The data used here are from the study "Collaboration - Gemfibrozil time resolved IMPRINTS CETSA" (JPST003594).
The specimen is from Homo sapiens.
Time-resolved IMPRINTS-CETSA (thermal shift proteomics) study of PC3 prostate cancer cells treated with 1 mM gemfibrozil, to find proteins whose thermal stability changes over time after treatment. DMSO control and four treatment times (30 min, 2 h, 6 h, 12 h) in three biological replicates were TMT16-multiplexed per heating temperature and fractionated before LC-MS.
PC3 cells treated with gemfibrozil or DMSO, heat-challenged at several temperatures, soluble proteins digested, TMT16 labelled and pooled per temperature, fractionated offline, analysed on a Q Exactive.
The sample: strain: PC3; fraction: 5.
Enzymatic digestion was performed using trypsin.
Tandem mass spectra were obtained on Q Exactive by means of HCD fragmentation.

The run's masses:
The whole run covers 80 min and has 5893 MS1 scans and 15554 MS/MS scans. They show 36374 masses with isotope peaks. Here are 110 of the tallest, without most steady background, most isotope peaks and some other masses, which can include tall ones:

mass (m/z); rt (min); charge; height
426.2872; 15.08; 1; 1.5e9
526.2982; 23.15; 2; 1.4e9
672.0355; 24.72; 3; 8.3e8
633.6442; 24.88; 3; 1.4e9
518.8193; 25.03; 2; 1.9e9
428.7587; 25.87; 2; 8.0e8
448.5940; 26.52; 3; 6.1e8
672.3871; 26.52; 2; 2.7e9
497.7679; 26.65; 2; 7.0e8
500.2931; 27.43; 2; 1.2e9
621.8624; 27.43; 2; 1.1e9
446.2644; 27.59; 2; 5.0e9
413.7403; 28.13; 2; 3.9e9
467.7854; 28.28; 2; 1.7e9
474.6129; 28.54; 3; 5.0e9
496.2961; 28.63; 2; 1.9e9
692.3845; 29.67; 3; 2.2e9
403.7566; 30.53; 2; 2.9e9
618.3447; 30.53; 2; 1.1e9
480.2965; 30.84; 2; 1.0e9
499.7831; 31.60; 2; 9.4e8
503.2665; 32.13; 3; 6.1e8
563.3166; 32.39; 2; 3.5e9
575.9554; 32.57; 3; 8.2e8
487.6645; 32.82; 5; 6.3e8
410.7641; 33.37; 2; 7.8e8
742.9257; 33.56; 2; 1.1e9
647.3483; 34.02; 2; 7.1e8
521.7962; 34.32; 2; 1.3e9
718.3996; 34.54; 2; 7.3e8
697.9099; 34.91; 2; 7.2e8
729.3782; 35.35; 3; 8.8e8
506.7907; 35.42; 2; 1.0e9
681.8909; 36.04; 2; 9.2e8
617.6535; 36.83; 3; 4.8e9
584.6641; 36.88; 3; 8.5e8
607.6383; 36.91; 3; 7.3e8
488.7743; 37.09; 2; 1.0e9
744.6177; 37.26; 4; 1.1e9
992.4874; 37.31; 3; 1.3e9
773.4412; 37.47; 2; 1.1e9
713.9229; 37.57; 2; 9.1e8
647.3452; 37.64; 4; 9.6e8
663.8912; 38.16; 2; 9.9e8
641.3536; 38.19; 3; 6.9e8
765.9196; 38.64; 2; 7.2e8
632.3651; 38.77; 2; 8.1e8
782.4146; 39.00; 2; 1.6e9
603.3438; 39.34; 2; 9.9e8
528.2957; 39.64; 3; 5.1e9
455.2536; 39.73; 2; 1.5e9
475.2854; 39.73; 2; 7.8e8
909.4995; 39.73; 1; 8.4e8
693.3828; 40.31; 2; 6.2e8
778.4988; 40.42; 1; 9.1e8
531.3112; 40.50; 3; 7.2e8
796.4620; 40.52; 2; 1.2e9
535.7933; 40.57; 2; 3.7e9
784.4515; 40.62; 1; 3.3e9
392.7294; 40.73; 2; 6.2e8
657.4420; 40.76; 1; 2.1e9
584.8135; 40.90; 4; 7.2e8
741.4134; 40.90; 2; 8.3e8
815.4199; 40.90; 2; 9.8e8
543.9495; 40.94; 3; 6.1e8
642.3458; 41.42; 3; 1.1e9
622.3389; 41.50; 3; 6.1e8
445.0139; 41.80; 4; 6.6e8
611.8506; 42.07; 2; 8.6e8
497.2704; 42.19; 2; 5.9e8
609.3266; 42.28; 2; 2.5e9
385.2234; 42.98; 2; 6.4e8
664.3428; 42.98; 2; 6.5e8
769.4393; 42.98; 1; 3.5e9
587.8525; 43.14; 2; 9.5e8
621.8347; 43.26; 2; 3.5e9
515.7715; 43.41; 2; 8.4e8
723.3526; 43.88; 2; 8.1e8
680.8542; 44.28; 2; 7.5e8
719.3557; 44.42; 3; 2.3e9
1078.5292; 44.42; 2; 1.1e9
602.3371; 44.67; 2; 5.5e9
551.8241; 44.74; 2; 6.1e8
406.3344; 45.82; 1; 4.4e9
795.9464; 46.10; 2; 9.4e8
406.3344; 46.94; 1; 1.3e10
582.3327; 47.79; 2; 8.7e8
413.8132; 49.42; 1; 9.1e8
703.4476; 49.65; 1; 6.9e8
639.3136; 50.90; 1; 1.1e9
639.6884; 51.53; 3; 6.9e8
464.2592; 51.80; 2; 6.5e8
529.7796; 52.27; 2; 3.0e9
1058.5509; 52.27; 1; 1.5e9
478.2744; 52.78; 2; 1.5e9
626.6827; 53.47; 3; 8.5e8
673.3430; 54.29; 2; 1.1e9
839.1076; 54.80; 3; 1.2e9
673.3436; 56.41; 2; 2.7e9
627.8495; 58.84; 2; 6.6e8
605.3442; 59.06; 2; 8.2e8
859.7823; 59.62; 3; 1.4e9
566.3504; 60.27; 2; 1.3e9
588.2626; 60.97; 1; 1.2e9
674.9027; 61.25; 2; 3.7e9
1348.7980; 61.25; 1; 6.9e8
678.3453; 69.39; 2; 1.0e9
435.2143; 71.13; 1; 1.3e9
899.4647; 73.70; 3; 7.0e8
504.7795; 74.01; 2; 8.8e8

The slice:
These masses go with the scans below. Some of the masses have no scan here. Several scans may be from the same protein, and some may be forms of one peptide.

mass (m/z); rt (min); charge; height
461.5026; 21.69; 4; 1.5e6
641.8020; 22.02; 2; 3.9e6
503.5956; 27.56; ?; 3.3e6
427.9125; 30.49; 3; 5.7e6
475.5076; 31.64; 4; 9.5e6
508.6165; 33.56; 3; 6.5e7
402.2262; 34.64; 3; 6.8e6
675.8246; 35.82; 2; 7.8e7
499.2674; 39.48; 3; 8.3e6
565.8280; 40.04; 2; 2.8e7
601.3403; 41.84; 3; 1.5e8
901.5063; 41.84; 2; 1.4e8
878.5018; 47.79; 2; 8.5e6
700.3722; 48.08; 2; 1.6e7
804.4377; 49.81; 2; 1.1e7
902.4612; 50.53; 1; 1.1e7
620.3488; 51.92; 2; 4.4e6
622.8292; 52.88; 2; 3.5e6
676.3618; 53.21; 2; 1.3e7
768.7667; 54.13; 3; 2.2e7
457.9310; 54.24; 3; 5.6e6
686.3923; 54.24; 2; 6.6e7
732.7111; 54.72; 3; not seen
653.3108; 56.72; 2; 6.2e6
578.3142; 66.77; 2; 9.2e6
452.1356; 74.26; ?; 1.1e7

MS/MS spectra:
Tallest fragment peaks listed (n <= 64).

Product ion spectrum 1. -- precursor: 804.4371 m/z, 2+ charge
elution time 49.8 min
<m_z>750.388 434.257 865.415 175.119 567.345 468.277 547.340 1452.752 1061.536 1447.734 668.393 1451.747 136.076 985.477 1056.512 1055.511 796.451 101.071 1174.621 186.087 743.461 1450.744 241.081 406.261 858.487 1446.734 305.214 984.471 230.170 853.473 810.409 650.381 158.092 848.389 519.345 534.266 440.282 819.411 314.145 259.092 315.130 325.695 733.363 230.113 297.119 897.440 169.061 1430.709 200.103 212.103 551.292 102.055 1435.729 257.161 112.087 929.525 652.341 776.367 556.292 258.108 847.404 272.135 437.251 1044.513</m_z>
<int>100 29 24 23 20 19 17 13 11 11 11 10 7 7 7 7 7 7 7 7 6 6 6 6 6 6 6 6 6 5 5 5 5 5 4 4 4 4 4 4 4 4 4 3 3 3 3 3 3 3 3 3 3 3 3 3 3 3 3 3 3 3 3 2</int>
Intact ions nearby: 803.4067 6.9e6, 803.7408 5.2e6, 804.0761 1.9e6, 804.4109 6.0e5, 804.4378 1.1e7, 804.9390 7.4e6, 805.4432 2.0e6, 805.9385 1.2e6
Marked peaks:
immonium Q 101.071
immonium E 102.055
immonium R-NH3 112.087
immonium Y 136.076
y1-NH3 158.092
y1 175.119
AQ internal 200.103
y2-NH3 257.161
tag ion 305.214
AQN internal 314.145
N[+0.9840]AQ internal 315.130
a1 406.261
b1 434.257
y3 437.251
a2 519.345
y4-NH3 534.266
b2 547.340
y4 551.292
y6-NH3 733.363
b4 743.461
y6 750.388
y7-NH3 848.389
b5 858.487
y7 865.415
b6 929.525
y9-NH3 1044.513
y9 1061.536
y10 1174.621
Putative peptide: [+304.2071]-ELPVN[+0.9840]AQNYVR 99%

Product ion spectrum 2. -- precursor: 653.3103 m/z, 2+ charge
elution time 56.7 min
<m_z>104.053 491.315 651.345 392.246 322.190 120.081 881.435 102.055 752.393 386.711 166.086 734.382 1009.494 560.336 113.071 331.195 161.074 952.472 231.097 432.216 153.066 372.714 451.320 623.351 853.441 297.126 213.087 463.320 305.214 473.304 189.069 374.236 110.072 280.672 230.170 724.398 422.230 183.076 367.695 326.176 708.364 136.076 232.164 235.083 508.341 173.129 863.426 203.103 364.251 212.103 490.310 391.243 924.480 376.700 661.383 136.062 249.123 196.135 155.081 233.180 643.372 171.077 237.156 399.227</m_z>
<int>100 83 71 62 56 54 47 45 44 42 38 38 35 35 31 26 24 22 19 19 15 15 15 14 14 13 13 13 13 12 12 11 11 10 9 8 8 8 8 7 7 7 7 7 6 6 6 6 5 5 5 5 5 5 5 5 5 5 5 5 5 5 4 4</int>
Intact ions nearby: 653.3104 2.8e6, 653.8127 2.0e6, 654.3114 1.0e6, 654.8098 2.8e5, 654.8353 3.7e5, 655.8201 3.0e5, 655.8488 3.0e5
Marked peaks:
immonium E 102.055
immonium M 104.053
immonium F 120.081
GM-CO internal 161.074
y1 166.086
GM internal 189.069
TE-CO internal 203.103
TE-H2O internal 213.087
TE internal 231.097
y2 297.126
tag ion 305.214
a1 364.251
b1 392.246
a2 463.320
b2-H2O 473.304
b2 491.315
a3 623.351
b3 651.345
a4 724.398
b4-H2O 734.382
b4 752.393
a5 853.441
b5-H2O 863.426
b5 881.435
a6 924.480
b6 952.472
b7 1009.494
Putative peptide: [+304.2071]-SVC[+57.0215]TEAGMF 99%

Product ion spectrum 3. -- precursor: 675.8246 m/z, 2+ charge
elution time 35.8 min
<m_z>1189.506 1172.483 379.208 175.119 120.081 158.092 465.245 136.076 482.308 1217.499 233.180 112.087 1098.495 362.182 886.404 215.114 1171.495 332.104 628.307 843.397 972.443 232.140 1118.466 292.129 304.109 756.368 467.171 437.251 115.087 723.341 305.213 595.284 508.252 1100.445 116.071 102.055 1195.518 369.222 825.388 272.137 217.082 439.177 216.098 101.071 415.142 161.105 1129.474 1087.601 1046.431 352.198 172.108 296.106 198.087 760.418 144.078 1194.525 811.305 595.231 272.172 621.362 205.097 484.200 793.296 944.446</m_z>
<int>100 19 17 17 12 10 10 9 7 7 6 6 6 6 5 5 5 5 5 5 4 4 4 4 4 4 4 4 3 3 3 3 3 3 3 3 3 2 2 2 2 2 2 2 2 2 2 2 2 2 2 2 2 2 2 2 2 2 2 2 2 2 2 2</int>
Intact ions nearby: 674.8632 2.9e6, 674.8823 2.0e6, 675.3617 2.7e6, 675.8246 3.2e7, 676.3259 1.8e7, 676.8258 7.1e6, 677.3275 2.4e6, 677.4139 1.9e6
Marked peaks:
immonium Q 101.071
immonium E 102.055
immonium R-NH3 112.087
immonium F 120.081
immonium Y 136.076
y1-NH3 158.092
y1 175.119
y2-NH3 215.114
y2 232.140
tag ion 305.213
y3 379.208
a1 437.251
b1 465.245
y4 508.252
y5 595.284
b2 628.307
y6 723.341
b3 756.368
b4-H2O 825.388
b4 843.397
y7 886.404
a5 944.446
b5 972.443
Putative peptide: [+304.2071]-C[+57.0215]YQSEFGR 99%

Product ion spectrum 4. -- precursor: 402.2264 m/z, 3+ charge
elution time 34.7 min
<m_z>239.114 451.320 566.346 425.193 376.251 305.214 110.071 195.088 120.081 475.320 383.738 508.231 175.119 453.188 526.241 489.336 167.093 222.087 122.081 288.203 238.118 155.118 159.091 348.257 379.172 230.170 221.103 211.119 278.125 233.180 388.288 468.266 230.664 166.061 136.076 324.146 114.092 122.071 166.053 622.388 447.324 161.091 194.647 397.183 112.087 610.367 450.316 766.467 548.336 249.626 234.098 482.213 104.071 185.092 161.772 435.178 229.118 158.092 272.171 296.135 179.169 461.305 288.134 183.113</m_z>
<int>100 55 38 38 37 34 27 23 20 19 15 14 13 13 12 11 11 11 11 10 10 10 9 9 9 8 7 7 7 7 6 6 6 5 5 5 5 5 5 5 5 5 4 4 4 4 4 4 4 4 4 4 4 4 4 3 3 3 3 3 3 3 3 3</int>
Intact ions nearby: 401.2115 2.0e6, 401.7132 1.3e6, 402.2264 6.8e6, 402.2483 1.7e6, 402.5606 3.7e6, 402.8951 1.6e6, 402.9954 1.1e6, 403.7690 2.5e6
Marked peaks:
immonium H 110.071
immonium W 159.091
a2 211.119
b2-H2O 221.103
LD internal 229.118
b2 239.114
WT internal 288.134
tag ion 305.214
HW internal 324.146
b3 425.193
y1 451.320
b4-H2O 508.231
b4 526.241
y2-H2O 548.336
y2 566.346
Putative peptide: THWTLDK[+304.2071] 98%

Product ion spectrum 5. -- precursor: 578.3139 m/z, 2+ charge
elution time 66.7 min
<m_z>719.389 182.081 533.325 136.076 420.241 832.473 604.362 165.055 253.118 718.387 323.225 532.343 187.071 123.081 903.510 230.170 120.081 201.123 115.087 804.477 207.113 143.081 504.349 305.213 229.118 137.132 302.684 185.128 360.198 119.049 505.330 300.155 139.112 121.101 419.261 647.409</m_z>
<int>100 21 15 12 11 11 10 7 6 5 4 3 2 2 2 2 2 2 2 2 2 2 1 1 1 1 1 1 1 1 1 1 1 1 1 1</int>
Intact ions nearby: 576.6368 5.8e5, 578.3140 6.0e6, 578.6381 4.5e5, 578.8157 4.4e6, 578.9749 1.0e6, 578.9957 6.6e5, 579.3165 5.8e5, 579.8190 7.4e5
Marked peaks:
AA-CO internal 115.087
immonium Y 136.076
AA internal 143.081
y1 182.081
LA internal 185.128
AD internal 187.071
DL-CO internal 201.123
DL internal 229.118
y2 253.118
LAD internal 300.155
tag ion 305.213
b1 420.241
a2 505.330
b2 533.325
b3 604.362
b4 719.389
a5 804.477
b5 832.473
b6 903.510
Putative peptide: [+304.2071]-DLADLAAY 99%

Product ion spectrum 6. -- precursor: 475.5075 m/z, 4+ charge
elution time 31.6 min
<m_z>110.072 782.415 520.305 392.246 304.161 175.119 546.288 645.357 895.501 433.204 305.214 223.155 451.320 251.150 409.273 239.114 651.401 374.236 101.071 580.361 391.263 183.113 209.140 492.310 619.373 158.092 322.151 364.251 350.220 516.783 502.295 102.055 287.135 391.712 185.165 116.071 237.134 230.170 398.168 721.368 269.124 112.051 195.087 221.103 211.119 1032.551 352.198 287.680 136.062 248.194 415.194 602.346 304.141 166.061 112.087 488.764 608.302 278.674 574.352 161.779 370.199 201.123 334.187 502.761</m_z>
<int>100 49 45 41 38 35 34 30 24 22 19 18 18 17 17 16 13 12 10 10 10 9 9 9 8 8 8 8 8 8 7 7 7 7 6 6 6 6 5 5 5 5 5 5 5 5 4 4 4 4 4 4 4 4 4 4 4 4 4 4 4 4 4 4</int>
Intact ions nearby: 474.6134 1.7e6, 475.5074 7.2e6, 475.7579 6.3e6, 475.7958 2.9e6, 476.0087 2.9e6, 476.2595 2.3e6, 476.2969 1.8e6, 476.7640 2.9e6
Marked peaks:
immonium Q 101.071
immonium E 102.055
immonium H 110.072
immonium R-NH3 112.087
y1-NH3 158.092
y1 175.119
HV-CO internal 209.140
TH-CO internal 211.119
TH-H2O internal 221.103
HL-CO internal 223.155
HV internal 237.134
TH internal 239.114
HL internal 251.150
y2-NH3 287.135
y2 304.161
tag ion 305.214
THL-H2O internal 334.187
LHV internal 350.220
THL internal 352.198
a1 364.251
y6²⁺ 391.712
b1 392.246
y3-H2O 415.194
y3 433.204
a2 492.310
b2-H2O 502.295
b6²⁺ 502.761
y8²⁺ 516.783
b2 520.305
y4 546.288
b3-NH3 602.346
b3 619.373
y5 645.357
y6 782.415
y7 895.501
y8 1032.551
Putative peptide: [+304.2071]-SQVM[+15.9949]THLHVIEER 99%

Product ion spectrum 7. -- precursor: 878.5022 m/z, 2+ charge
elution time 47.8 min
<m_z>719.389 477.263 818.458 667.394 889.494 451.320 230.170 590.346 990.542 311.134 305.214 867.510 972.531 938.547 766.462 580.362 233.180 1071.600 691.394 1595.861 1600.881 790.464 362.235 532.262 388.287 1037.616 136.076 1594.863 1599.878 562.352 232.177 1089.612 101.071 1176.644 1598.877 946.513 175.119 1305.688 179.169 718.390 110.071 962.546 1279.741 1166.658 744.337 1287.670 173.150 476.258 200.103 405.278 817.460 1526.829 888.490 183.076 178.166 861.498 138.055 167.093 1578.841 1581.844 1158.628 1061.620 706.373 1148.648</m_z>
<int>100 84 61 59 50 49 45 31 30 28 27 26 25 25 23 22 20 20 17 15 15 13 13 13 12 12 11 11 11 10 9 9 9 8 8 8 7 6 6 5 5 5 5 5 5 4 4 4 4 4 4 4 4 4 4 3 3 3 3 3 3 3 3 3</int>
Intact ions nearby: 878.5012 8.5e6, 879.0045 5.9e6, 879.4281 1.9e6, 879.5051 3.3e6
Marked peaks:
tag ion 305.214
b1 362.235
y1 451.320
b2 477.263
a3 562.352
y2 580.362
b3 590.346
y3 667.394
a4 691.394
b4 719.389
y4 766.462
a5 790.464
b5 818.458
a6 861.498
y5 867.510
b6 889.494
y6 938.547
a7 962.546
b7-H2O 972.531
b7 990.542
y7 1037.616
a8 1061.620
b8-H2O 1071.600
b8 1089.612
y8-H2O 1148.648
b9-H2O 1158.628
y8 1166.658
b9 1176.644
y9 1279.741
b10-H2O 1287.670
b10 1305.688
Putative peptide: [+304.2071]-GDLEVATVSEK[+304.2071] 99%

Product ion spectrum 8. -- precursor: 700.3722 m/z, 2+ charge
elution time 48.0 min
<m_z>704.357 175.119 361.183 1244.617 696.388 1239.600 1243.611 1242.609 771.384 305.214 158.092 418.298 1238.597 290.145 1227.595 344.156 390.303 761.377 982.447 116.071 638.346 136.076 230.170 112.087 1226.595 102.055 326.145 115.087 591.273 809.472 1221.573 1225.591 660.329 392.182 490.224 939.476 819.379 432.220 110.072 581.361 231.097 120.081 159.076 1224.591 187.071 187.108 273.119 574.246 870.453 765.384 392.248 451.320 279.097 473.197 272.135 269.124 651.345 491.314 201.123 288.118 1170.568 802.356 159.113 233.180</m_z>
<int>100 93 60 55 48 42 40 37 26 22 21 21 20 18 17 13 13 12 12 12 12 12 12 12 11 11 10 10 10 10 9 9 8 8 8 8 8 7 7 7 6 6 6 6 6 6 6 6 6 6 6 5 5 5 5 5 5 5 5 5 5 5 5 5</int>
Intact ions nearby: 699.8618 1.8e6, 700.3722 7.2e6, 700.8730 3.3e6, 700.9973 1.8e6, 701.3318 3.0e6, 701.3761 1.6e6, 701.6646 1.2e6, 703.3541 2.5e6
Marked peaks:
immonium E 102.055
immonium R-NH3 112.087
immonium Y 136.076
y1-NH3 158.092
EG-CO internal 159.076
y1 175.119
EG internal 187.071
TE internal 231.097
YD internal 279.097
TEG internal 288.118
tag ion 305.214
y3-NH3 344.156
y3 361.183
a1 390.303
YDI internal 392.182
b1 418.298
y4-NH3 473.197
y4 490.224
y5-NH3 574.246
b2 581.361
y5 591.273
b3 696.388
y6 704.357
y7-NH3 802.356
b4 809.472
y7 819.379
y8 982.447
Putative peptide: [+304.2071]-LYDITEGER 99%

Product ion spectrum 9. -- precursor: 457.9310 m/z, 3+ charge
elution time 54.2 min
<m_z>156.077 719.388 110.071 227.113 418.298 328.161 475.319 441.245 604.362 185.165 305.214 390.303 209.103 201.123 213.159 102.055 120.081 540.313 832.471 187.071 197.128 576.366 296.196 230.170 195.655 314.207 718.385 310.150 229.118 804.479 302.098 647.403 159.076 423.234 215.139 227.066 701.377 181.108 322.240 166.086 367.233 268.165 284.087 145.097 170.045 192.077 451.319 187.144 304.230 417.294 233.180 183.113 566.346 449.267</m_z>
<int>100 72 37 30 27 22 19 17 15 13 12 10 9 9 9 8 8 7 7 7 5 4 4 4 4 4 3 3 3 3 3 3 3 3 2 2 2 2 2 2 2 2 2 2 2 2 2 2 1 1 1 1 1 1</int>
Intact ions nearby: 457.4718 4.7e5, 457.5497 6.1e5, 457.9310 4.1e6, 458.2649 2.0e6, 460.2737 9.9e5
Marked peaks:
immonium E 102.055
immonium H 110.071
y1 156.077
GE-CO internal 159.076
IV-CO internal 185.165
GE internal 187.071
IT-CO internal 187.144
IT-H2O internal 197.128
DI-CO internal 201.123
y2-H2O 209.103
IV internal 213.159
IT internal 215.139
y2 227.113
DI internal 229.118
GED-H2O internal 284.087
VIT-H2O internal 296.196
GED internal 302.098
tag ion 305.214
y3-H2O 310.150
VIT internal 314.207
y3 328.161
a1 390.303
b1 418.298
y4-H2O 423.234
y4 441.245
b2 475.319
y5 540.313
a3 576.366
b3 604.362
b4-H2O 701.377
b4 719.388
a5 804.479
b5 832.471
Putative peptide: [+304.2071]-LGEDIVITAH 99%

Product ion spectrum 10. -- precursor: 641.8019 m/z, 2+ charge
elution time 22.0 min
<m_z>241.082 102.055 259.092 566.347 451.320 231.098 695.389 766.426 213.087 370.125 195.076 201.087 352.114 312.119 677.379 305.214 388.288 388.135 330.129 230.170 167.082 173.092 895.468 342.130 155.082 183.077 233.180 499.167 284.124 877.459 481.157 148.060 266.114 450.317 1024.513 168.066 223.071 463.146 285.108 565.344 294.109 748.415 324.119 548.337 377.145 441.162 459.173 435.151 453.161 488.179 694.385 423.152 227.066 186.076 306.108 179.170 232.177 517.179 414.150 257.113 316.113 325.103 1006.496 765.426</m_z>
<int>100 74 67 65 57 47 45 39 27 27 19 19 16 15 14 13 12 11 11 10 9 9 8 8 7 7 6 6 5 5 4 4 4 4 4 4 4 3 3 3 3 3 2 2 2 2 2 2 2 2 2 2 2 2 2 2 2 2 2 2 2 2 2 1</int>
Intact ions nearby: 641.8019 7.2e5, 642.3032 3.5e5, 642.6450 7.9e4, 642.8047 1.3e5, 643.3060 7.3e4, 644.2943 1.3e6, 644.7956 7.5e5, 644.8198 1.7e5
Marked peaks: nothing assigned
Putative peptide: not identified

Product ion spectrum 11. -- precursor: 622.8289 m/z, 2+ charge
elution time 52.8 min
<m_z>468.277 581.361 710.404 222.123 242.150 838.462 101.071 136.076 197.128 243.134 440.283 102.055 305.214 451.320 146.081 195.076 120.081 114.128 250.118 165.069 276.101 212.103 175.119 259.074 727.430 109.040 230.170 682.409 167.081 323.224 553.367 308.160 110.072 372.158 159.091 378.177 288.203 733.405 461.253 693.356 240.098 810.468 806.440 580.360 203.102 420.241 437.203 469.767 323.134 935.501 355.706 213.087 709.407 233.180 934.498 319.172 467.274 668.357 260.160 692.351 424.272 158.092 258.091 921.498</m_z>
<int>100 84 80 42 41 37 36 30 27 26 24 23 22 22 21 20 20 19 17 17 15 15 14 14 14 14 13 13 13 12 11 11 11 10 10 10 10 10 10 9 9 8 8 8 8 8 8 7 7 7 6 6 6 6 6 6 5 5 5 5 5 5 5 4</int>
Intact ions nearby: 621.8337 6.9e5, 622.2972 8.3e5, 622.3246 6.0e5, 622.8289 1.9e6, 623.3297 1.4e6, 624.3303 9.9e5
Marked peaks:
immonium Q 101.071
immonium E 102.055
immonium Y 136.076
y2-H2O 242.150
y2-NH3 243.134
y2 260.160
tag ion 305.214
a1 440.283
b1 468.277
a2 553.367
b2 581.361
a3 682.409
b3 710.404
a4 810.468
b4 838.462
b5-CH4SO 921.498
Putative peptide: [+304.2071]-YLEQM[+15.9949]QI 95%

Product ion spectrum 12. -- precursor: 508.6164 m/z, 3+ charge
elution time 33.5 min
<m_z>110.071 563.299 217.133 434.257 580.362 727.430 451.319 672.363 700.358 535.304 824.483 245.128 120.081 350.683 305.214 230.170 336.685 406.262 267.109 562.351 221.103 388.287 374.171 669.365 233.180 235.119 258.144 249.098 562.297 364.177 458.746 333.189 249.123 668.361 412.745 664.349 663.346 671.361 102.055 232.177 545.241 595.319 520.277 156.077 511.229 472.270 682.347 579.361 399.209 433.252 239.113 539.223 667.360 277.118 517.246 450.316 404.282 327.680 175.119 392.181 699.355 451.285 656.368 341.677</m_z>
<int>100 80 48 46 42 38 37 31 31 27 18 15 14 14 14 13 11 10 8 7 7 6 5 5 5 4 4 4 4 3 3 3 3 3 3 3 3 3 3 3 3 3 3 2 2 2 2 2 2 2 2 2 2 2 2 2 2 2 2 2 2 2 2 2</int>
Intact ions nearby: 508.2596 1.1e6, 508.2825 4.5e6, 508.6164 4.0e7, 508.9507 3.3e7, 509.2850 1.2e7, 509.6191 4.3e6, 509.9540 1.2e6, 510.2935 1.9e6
Marked peaks:
immonium E 102.055
immonium H 110.071
immonium F 120.081
PF-CO internal 217.133
HP internal 235.119
EH-CO internal 239.113
PF internal 245.128
EH-H2O internal 249.098
FE-CO internal 249.123
EH internal 267.109
FE internal 277.118
tag ion 305.214
b3-H2O²⁺ 341.677
b3²⁺ 350.683
PFE internal 374.171
b4²⁺ 399.209
a1 406.262
y4²⁺ 412.745
b1 434.257
y1 451.319
y5-H2O²⁺ 472.270
EHPF internal 511.229
a2 535.304
y2-H2O 562.351
b2 563.299
y2 580.362
a3 672.363
b3-H2O 682.347
b3 700.358
y3 727.430
y4 824.483
Putative peptide: [+304.2071]-EEHPFEK[+304.2071] 99%

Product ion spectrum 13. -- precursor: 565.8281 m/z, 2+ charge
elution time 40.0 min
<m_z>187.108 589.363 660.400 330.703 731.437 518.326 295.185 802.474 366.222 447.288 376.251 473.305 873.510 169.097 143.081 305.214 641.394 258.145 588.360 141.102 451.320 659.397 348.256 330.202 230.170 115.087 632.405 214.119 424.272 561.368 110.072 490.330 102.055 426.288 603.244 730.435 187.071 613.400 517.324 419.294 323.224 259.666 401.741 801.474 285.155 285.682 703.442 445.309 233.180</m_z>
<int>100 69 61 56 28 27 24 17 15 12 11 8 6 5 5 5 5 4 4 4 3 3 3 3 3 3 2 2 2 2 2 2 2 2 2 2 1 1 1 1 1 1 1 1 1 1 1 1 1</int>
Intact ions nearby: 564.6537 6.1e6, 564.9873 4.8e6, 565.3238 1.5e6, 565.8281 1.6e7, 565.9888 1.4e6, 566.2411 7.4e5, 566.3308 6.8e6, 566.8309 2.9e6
Marked peaks:
AA-CO internal 115.087
AA internal 143.081
y2-H2O 169.097
y2 187.108
AAA internal 214.119
y3 258.145
AAAA internal 285.155
tag ion 305.214
a1 348.256
b1 376.251
a2 419.294
b2 447.288
a3 490.330
b3 518.326
a4 561.368
b4 589.363
a5 632.405
b5 660.400
a6 703.442
b6 731.437
b7 802.474
b8 873.510
Putative peptide: [+304.2071]-AAAAAAAAAPA 99%

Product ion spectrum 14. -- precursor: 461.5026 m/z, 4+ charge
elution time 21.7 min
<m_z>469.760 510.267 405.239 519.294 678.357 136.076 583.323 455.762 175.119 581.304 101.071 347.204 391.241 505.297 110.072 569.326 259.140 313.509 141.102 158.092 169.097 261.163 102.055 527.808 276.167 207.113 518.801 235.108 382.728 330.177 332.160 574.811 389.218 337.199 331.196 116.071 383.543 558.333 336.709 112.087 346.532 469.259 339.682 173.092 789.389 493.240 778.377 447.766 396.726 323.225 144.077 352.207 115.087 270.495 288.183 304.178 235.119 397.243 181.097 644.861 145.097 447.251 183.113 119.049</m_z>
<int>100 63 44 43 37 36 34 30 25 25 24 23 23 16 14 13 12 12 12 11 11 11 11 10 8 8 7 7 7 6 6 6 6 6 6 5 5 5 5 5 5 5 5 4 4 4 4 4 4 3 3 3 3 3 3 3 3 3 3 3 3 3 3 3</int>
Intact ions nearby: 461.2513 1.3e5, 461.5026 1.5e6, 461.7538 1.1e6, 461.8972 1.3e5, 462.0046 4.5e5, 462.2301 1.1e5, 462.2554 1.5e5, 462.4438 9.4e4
Marked peaks:
immonium Q 101.071
immonium E 102.055
immonium H 110.072
immonium R-NH3 112.087
immonium Y 136.076
PA-CO internal 141.102
AT-CO internal 145.097
y1-NH3 158.092
PA internal 169.097
AT internal 173.092
y1 175.119
AY-CO internal 207.113
AY internal 235.108
PH internal 235.119
y2-NH3 259.140
b4³⁺ 270.495
y2 276.167
b2²⁺ 288.183
b5³⁺ 313.509
y3-NH3 330.177
PAY internal 332.160
b3²⁺ 336.709
y6²⁺ 339.682
b6³⁺ 346.532
y3 347.204
b7³⁺ 389.218
b4-NH3²⁺ 396.726
b4²⁺ 405.239
b5²⁺ 469.760
y4-NH3 493.240
y4 510.267
b6²⁺ 519.294
b2-NH3 558.333
b7-NH3²⁺ 574.811
y5 581.304
b7²⁺ 583.323
y6 678.357
y7-NH3 789.389
Putative peptide: [+304.2071]-RNPHEVQPAYATR 99%

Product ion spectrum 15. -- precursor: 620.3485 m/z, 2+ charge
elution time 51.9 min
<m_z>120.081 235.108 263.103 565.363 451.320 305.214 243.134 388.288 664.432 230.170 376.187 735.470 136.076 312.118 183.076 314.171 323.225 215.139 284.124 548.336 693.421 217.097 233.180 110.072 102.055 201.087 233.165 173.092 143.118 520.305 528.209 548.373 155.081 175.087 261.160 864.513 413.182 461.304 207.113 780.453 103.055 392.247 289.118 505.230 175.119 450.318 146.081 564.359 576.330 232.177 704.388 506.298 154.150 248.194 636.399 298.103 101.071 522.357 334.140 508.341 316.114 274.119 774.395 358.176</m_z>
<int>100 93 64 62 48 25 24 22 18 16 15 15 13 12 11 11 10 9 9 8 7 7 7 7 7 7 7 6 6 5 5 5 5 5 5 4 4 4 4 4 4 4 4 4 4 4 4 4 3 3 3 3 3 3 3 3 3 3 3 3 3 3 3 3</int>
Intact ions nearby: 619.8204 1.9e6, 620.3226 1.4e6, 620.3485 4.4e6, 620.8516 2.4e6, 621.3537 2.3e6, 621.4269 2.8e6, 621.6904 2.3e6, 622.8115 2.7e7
Marked peaks:
immonium E 102.055
immonium F 120.081
EA-CO internal 173.092
EA-H2O internal 183.076
EA internal 201.087
LE-CO internal 215.139
FL-CO internal 233.165
a2 235.108
LE internal 243.134
FL internal 261.160
b2 263.103
tag ion 305.214
LEA internal 314.171
b3-H2O 358.176
b3 376.187
y1 451.320
b4 505.230
y2-NH3 548.336
y2 565.363
y3 664.432
y4 735.470
y5 864.513
Putative peptide: DFLEAVNK[+304.2071] 99%

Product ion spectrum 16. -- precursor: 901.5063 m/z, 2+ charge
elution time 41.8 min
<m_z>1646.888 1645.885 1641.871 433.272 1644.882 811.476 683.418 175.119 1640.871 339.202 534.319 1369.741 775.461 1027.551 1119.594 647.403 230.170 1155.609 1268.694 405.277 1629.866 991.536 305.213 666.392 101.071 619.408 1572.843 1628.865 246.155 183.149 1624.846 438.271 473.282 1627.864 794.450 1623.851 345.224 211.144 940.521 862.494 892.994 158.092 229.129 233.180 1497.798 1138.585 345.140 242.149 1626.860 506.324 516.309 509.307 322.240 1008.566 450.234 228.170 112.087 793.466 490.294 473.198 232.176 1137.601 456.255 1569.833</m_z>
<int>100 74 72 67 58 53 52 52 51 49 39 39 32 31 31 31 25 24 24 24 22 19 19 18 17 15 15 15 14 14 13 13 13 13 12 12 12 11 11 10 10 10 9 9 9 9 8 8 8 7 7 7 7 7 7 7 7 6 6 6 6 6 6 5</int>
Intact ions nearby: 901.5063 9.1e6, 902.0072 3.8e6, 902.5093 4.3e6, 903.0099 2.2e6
Marked peaks:
immonium Q 101.071
immonium R-NH3 112.087
y1-NH3 158.092
y1 175.119
PL-CO internal 183.149
PL internal 211.144
y2-NH3 229.129
LQ internal 242.149
y2 246.155
tag ion 305.213
QPL internal 339.202
QSE internal 345.140
y3 345.224
a1 405.277
b1 433.272
PLQV internal 438.271
y4-NH3 456.255
QSEQ internal 473.198
y4 473.282
a2 506.324
PLQVA internal 509.307
b2-H2O 516.309
b2 534.319
a3 619.408
b3 647.403
y6-NH3 666.392
y6 683.418
b4 775.461
y7-NH3 794.450
y7 811.476
b5 862.494
parent-NH3²⁺ 892.994
y8 940.521
b6 991.536
y9 1027.551
b7 1119.594
y10-H2O 1137.601
y10-NH3 1138.585
y10 1155.609
y11 1268.694
y12 1369.741
Putative peptide: [+304.2071]-QTLQSEQPLQVAR 99%

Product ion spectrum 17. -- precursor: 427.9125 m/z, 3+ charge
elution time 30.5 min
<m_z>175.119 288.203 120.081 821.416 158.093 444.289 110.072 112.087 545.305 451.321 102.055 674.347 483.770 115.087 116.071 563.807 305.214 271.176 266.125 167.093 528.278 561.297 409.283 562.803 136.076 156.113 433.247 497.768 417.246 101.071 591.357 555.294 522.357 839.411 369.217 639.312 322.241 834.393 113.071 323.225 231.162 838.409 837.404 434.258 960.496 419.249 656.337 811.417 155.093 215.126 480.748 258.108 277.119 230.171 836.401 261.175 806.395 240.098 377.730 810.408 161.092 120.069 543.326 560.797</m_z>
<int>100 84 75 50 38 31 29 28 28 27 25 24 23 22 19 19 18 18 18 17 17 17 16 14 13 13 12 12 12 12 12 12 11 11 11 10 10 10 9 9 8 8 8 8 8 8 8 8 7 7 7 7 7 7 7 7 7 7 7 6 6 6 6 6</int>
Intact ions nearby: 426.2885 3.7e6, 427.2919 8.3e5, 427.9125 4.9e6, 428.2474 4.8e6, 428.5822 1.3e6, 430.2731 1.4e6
Marked peaks:
immonium Q 101.071
immonium E 102.055
immonium R-NH3 112.087
immonium F 120.081
y1-NH3 158.093
y1 175.119
b1²⁺ 231.162
EQ-H2O internal 240.098
EQ internal 258.108
y2-NH3 271.176
FE internal 277.119
y2 288.203
tag ion 305.214
b3²⁺ 369.217
y3 417.246
b4²⁺ 433.247
b5²⁺ 497.768
y4-NH3 528.278
y4 545.305
b2-NH3 591.357
y5-H2O 656.337
y5 674.347
y6 821.416
Putative peptide: [+304.2071]-RFEQELR 99%

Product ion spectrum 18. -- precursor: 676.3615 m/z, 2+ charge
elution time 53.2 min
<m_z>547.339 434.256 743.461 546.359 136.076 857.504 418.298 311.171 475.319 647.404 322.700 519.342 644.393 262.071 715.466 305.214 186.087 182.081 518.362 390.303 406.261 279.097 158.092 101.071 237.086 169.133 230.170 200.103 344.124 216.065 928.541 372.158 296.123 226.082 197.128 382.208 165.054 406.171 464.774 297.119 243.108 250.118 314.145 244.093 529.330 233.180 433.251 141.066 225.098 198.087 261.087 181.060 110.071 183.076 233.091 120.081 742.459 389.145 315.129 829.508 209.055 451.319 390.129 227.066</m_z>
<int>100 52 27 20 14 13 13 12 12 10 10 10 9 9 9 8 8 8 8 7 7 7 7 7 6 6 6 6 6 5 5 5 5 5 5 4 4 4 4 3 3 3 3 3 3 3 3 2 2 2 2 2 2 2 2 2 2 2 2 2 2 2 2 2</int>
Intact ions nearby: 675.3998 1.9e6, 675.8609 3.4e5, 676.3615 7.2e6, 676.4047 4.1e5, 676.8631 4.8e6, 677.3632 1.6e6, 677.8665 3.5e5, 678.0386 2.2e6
Relative to scan 1, this peptide measures about 256.15 Da lighter. Shared peaks include that scan's b1, b2 and b4.
Marked peaks:
immonium Q 101.071
immonium Y 136.076
NA-CO internal 158.092
PV-CO internal 169.133
y1 182.081
NA internal 186.087
PV internal 197.128
AQ internal 200.103
QN internal 243.108
y2-NH3 279.097
y2 296.123
tag ion 305.214
PVN internal 311.171
NAQ internal 314.145
PVNA internal 382.208
y3-H2O 406.171
a1 406.261
b1 434.256
a2 519.342
b2-H2O 529.330
b2 547.339
b3 644.393
a4 715.466
b4 743.461
a5 829.508
b5 857.504
b6 928.541
Putative peptide: [+304.2071]-ELPVNAQNY 99%

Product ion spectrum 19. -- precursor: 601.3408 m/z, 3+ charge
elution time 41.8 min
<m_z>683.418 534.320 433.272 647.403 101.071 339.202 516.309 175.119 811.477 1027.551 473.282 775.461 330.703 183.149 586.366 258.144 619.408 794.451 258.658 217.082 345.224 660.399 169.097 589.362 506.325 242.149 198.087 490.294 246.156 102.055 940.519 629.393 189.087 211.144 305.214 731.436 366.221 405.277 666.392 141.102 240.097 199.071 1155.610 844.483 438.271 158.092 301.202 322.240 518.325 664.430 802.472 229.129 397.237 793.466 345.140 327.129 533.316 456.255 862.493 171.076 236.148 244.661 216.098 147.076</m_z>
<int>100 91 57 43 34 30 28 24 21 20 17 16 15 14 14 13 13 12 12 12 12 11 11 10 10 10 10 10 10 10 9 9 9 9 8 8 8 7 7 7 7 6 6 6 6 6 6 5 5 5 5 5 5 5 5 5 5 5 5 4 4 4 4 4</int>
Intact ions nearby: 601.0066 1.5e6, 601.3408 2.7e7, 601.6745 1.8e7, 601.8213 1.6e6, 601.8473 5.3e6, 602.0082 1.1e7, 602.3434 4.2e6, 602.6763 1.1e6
Same neutral mass as scan 16, in a different charge state and at about the same time. The peaks in common include that scan's y2, y3, y4, y6, y7, y8, y9 and y10.
Marked peaks:
immonium Q 101.071
immonium E 102.055
y1-NH3 158.092
y1 175.119
PL-CO internal 183.149
SE-CO internal 189.087
QS-H2O internal 198.087
SE-H2O internal 199.071
PL internal 211.144
QS internal 216.098
SE internal 217.082
y2-NH3 229.129
LQ internal 242.149
y2 246.156
tag ion 305.214
QSE-H2O internal 327.129
QPL internal 339.202
QSE internal 345.140
y3 345.224
a1 405.277
b1 433.272
PLQV internal 438.271
y4-NH3 456.255
y4 473.282
a2 506.325
b2-H2O 516.309
b2 534.320
y5 586.366
a3 619.408
b3-H2O 629.393
b3 647.403
y6-NH3 666.392
y6 683.418
b4 775.461
y7-NH3 794.451
y7 811.477
b5-H2O 844.483
b5 862.493
y8 940.519
y9 1027.551
y10 1155.610
Putative peptide: [+304.2071]-QTLQSEQPLQVAR 99%

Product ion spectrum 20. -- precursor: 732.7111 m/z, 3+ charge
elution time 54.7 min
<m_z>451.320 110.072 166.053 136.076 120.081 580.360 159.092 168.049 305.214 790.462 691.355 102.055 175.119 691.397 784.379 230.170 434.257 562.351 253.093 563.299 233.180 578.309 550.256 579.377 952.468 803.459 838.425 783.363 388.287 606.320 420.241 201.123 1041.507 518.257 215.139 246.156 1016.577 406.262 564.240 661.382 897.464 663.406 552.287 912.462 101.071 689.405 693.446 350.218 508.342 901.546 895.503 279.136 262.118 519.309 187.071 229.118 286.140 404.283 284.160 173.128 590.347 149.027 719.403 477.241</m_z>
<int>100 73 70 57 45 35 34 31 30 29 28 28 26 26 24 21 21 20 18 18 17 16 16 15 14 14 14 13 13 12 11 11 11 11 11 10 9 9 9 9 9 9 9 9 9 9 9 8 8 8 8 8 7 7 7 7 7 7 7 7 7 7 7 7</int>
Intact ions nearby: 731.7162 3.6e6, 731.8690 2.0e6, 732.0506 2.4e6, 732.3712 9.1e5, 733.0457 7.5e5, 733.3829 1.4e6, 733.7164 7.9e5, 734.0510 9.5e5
Marked peaks:
immonium Q 101.071
immonium E 102.055
immonium F 120.081
tag ion 305.214
a1 406.262
b1 434.257
y1 451.320
y2-H2O 562.351
b2 563.299
y2 580.360
b3 691.355
y3 693.446
y4-H2O 790.462
b4 838.425
y5 895.503
b5 952.468
Putative peptide: [+304.2071]-EEQFNM[+15.9949]LSSDLEK[+304.2071] via the M+2 peak 99%

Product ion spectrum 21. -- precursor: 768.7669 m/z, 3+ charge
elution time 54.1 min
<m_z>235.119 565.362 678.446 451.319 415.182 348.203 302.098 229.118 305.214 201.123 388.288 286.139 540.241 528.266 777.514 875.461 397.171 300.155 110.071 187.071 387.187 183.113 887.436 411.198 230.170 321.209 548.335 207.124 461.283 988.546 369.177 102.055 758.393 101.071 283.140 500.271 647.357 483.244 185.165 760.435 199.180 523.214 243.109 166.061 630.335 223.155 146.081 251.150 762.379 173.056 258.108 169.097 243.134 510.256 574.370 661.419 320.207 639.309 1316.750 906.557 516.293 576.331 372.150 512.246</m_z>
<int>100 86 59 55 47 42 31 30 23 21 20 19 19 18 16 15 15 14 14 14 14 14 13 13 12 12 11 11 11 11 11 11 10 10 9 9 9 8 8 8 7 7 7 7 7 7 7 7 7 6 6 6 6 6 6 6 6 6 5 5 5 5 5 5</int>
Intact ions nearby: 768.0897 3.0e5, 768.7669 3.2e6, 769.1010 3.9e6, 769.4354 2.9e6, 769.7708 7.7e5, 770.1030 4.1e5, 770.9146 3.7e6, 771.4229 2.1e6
Marked peaks:
immonium Q 101.071
immonium E 102.055
immonium H 110.071
PA internal 169.097
DG internal 173.056
GE internal 187.071
a2 201.123
PH-CO internal 207.124
HI-CO internal 223.155
b2 229.118
PH internal 235.119
NQ internal 243.109
EI internal 243.134
HI internal 251.150
QE internal 258.108
PAN internal 283.140
b3 286.139
GEI internal 300.155
DGE internal 302.098
tag ion 305.214
IPH internal 348.203
NQE internal 372.150
a4 387.187
b4-H2O 397.171
PANQ internal 411.198
b4 415.182
y1 451.319
IIPH internal 461.283
a5 500.271
b5-H2O 510.256
PHIPA internal 516.293
b5 528.266
PANQE internal 540.241
y2-NH3 548.335
y2 565.362
PHIPAN internal 630.335
PANQEV internal 639.309
y3-NH3 661.419
y3 678.446
y4 777.514
b8 875.461
y5 906.557
b9 988.546
y9 1316.750
Putative peptide: LDGEIIPHIPANQEVLNK[+304.2071] 99%

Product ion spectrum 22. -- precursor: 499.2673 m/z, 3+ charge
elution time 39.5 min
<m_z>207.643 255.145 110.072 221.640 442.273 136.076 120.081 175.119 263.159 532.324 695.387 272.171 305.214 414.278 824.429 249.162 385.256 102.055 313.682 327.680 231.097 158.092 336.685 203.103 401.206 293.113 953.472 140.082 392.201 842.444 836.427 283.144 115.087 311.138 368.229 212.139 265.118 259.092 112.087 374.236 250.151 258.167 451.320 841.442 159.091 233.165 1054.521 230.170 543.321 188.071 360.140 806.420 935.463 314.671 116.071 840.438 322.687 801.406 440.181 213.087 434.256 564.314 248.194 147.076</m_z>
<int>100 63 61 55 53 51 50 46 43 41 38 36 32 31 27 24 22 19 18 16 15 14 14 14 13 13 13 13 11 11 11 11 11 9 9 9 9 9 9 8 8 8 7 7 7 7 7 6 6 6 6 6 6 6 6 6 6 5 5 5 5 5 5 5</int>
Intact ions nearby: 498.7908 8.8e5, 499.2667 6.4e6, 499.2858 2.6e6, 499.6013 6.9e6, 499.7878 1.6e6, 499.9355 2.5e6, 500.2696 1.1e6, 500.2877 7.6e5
Marked peaks:
immonium E 102.055
immonium H 110.072
immonium R-NH3 112.087
immonium F 120.081
immonium Y 136.076
y1-NH3 158.092
y1 175.119
TE-CO internal 203.103
TE-H2O internal 213.087
b1²⁺ 221.640
TE internal 231.097
y2-NH3 255.145
EE internal 259.092
b2-H2O²⁺ 263.159
EY-CO internal 265.118
y2 272.171
YF-CO internal 283.144
EY internal 293.113
tag ion 305.214
YF internal 311.138
b3-H2O²⁺ 327.680
b3²⁺ 336.685
TEE internal 360.140
y3-NH3 368.229
y3 385.256
b4-H2O²⁺ 392.201
b4²⁺ 401.206
a1 414.278
EYF internal 440.181
b1 442.273
y4 532.324
b2 543.321
y5 695.387
b4 801.406
y6-H2O 806.420
y6 824.429
y7-H2O 935.463
y7 953.472
y8 1054.521
Putative peptide: [+304.2071]-HTEEYFLPR 99%

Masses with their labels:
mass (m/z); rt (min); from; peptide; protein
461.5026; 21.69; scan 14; [+304.2071]-RNPHEVQPAYATR; EGLN1
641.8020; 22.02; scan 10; unknown; -
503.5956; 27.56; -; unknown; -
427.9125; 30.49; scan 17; [+304.2071]-RFEQELR; LAMA5
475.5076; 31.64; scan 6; [+304.2071]-SQVM[+15.9949]THLHVIEER; APLP2
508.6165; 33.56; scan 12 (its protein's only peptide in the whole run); [+304.2071]-EEHPFEK[+304.2071]; GABARAP (rests on one peptide)
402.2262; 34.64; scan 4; THWTLDK[+304.2071]; FERMT2 (or a close relative)
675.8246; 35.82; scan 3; [+304.2071]-C[+57.0215]YQSEFGR; ANXA7
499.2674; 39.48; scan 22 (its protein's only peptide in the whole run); [+304.2071]-HTEEYFLPR; NADSYN1 (rests on one peptide)
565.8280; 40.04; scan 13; [+304.2071]-AAAAAAAAAPA; SRP14
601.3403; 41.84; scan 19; [+304.2071]-QTLQSEQPLQVAR; PSMC2
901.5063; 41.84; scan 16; [+304.2071]-QTLQSEQPLQVAR; PSMC2
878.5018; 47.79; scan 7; [+304.2071]-GDLEVATVSEK[+304.2071]; a variant or close relative of CLIP1
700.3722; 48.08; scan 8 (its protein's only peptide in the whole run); [+304.2071]-LYDITEGER; TPK1 (rests on one peptide)
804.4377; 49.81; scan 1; [+304.2071]-ELPVN[+0.9840]AQNYVR; ADSS2
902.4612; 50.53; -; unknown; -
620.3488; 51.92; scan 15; DFLEAVNK[+304.2071]; PSMC2
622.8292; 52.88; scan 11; [+304.2071]-YLEQM[+15.9949]QI; APLP2
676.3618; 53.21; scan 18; [+304.2071]-ELPVNAQNY; ADSS2
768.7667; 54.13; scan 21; LDGEIIPHIPANQEVLNK[+304.2071]; ADSS2
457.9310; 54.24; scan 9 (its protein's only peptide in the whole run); [+304.2071]-LGEDIVITAH; ACOT13 (rests on one peptide)
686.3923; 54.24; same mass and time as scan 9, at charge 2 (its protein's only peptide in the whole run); [+304.2071]-LGEDIVITAH; ACOT13 (rests on one peptide)
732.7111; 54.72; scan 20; [+304.2071]-EEQFNM[+15.9949]LSSDLEK[+304.2071] via the M+2 peak; CLIP1
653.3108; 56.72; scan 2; [+304.2071]-SVC[+57.0215]TEAGMF; PSMC2
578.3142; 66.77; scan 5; [+304.2071]-DLADLAAY; LAMA5
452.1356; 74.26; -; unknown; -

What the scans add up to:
- Scans 1, 18 and 21: 3 peptides of Adenylosuccinate synthetase isozyme 2 (ADSS2, P30520). These scans cover residues 380-397 and 420-430 of its 456 residues.
- Scans 2, 15, 16 and 19: 3 peptides of 26S proteasome regulatory subunit 7 (PSMC2, P35998). These scans cover residues 85-97, 387-395 and 408-415 of its 433 residues.
- Scans 5 and 17: 2 peptides of Laminin subunit alpha-5 (LAMA5, O15230). These scans cover residues 2752-2759 and 2965-2971 of its 3695 residues.
- Scans 6 and 11: 2 peptides of Amyloid beta precursor like protein 2 (APLP2, Q06481). These scans cover residues 527-539 and 757-763 of its 763 residues.
- Scans 7 and 20: 2 peptides of CAP-Gly domain-containing linker protein 1 (CLIP1, P30622) or of its close relatives.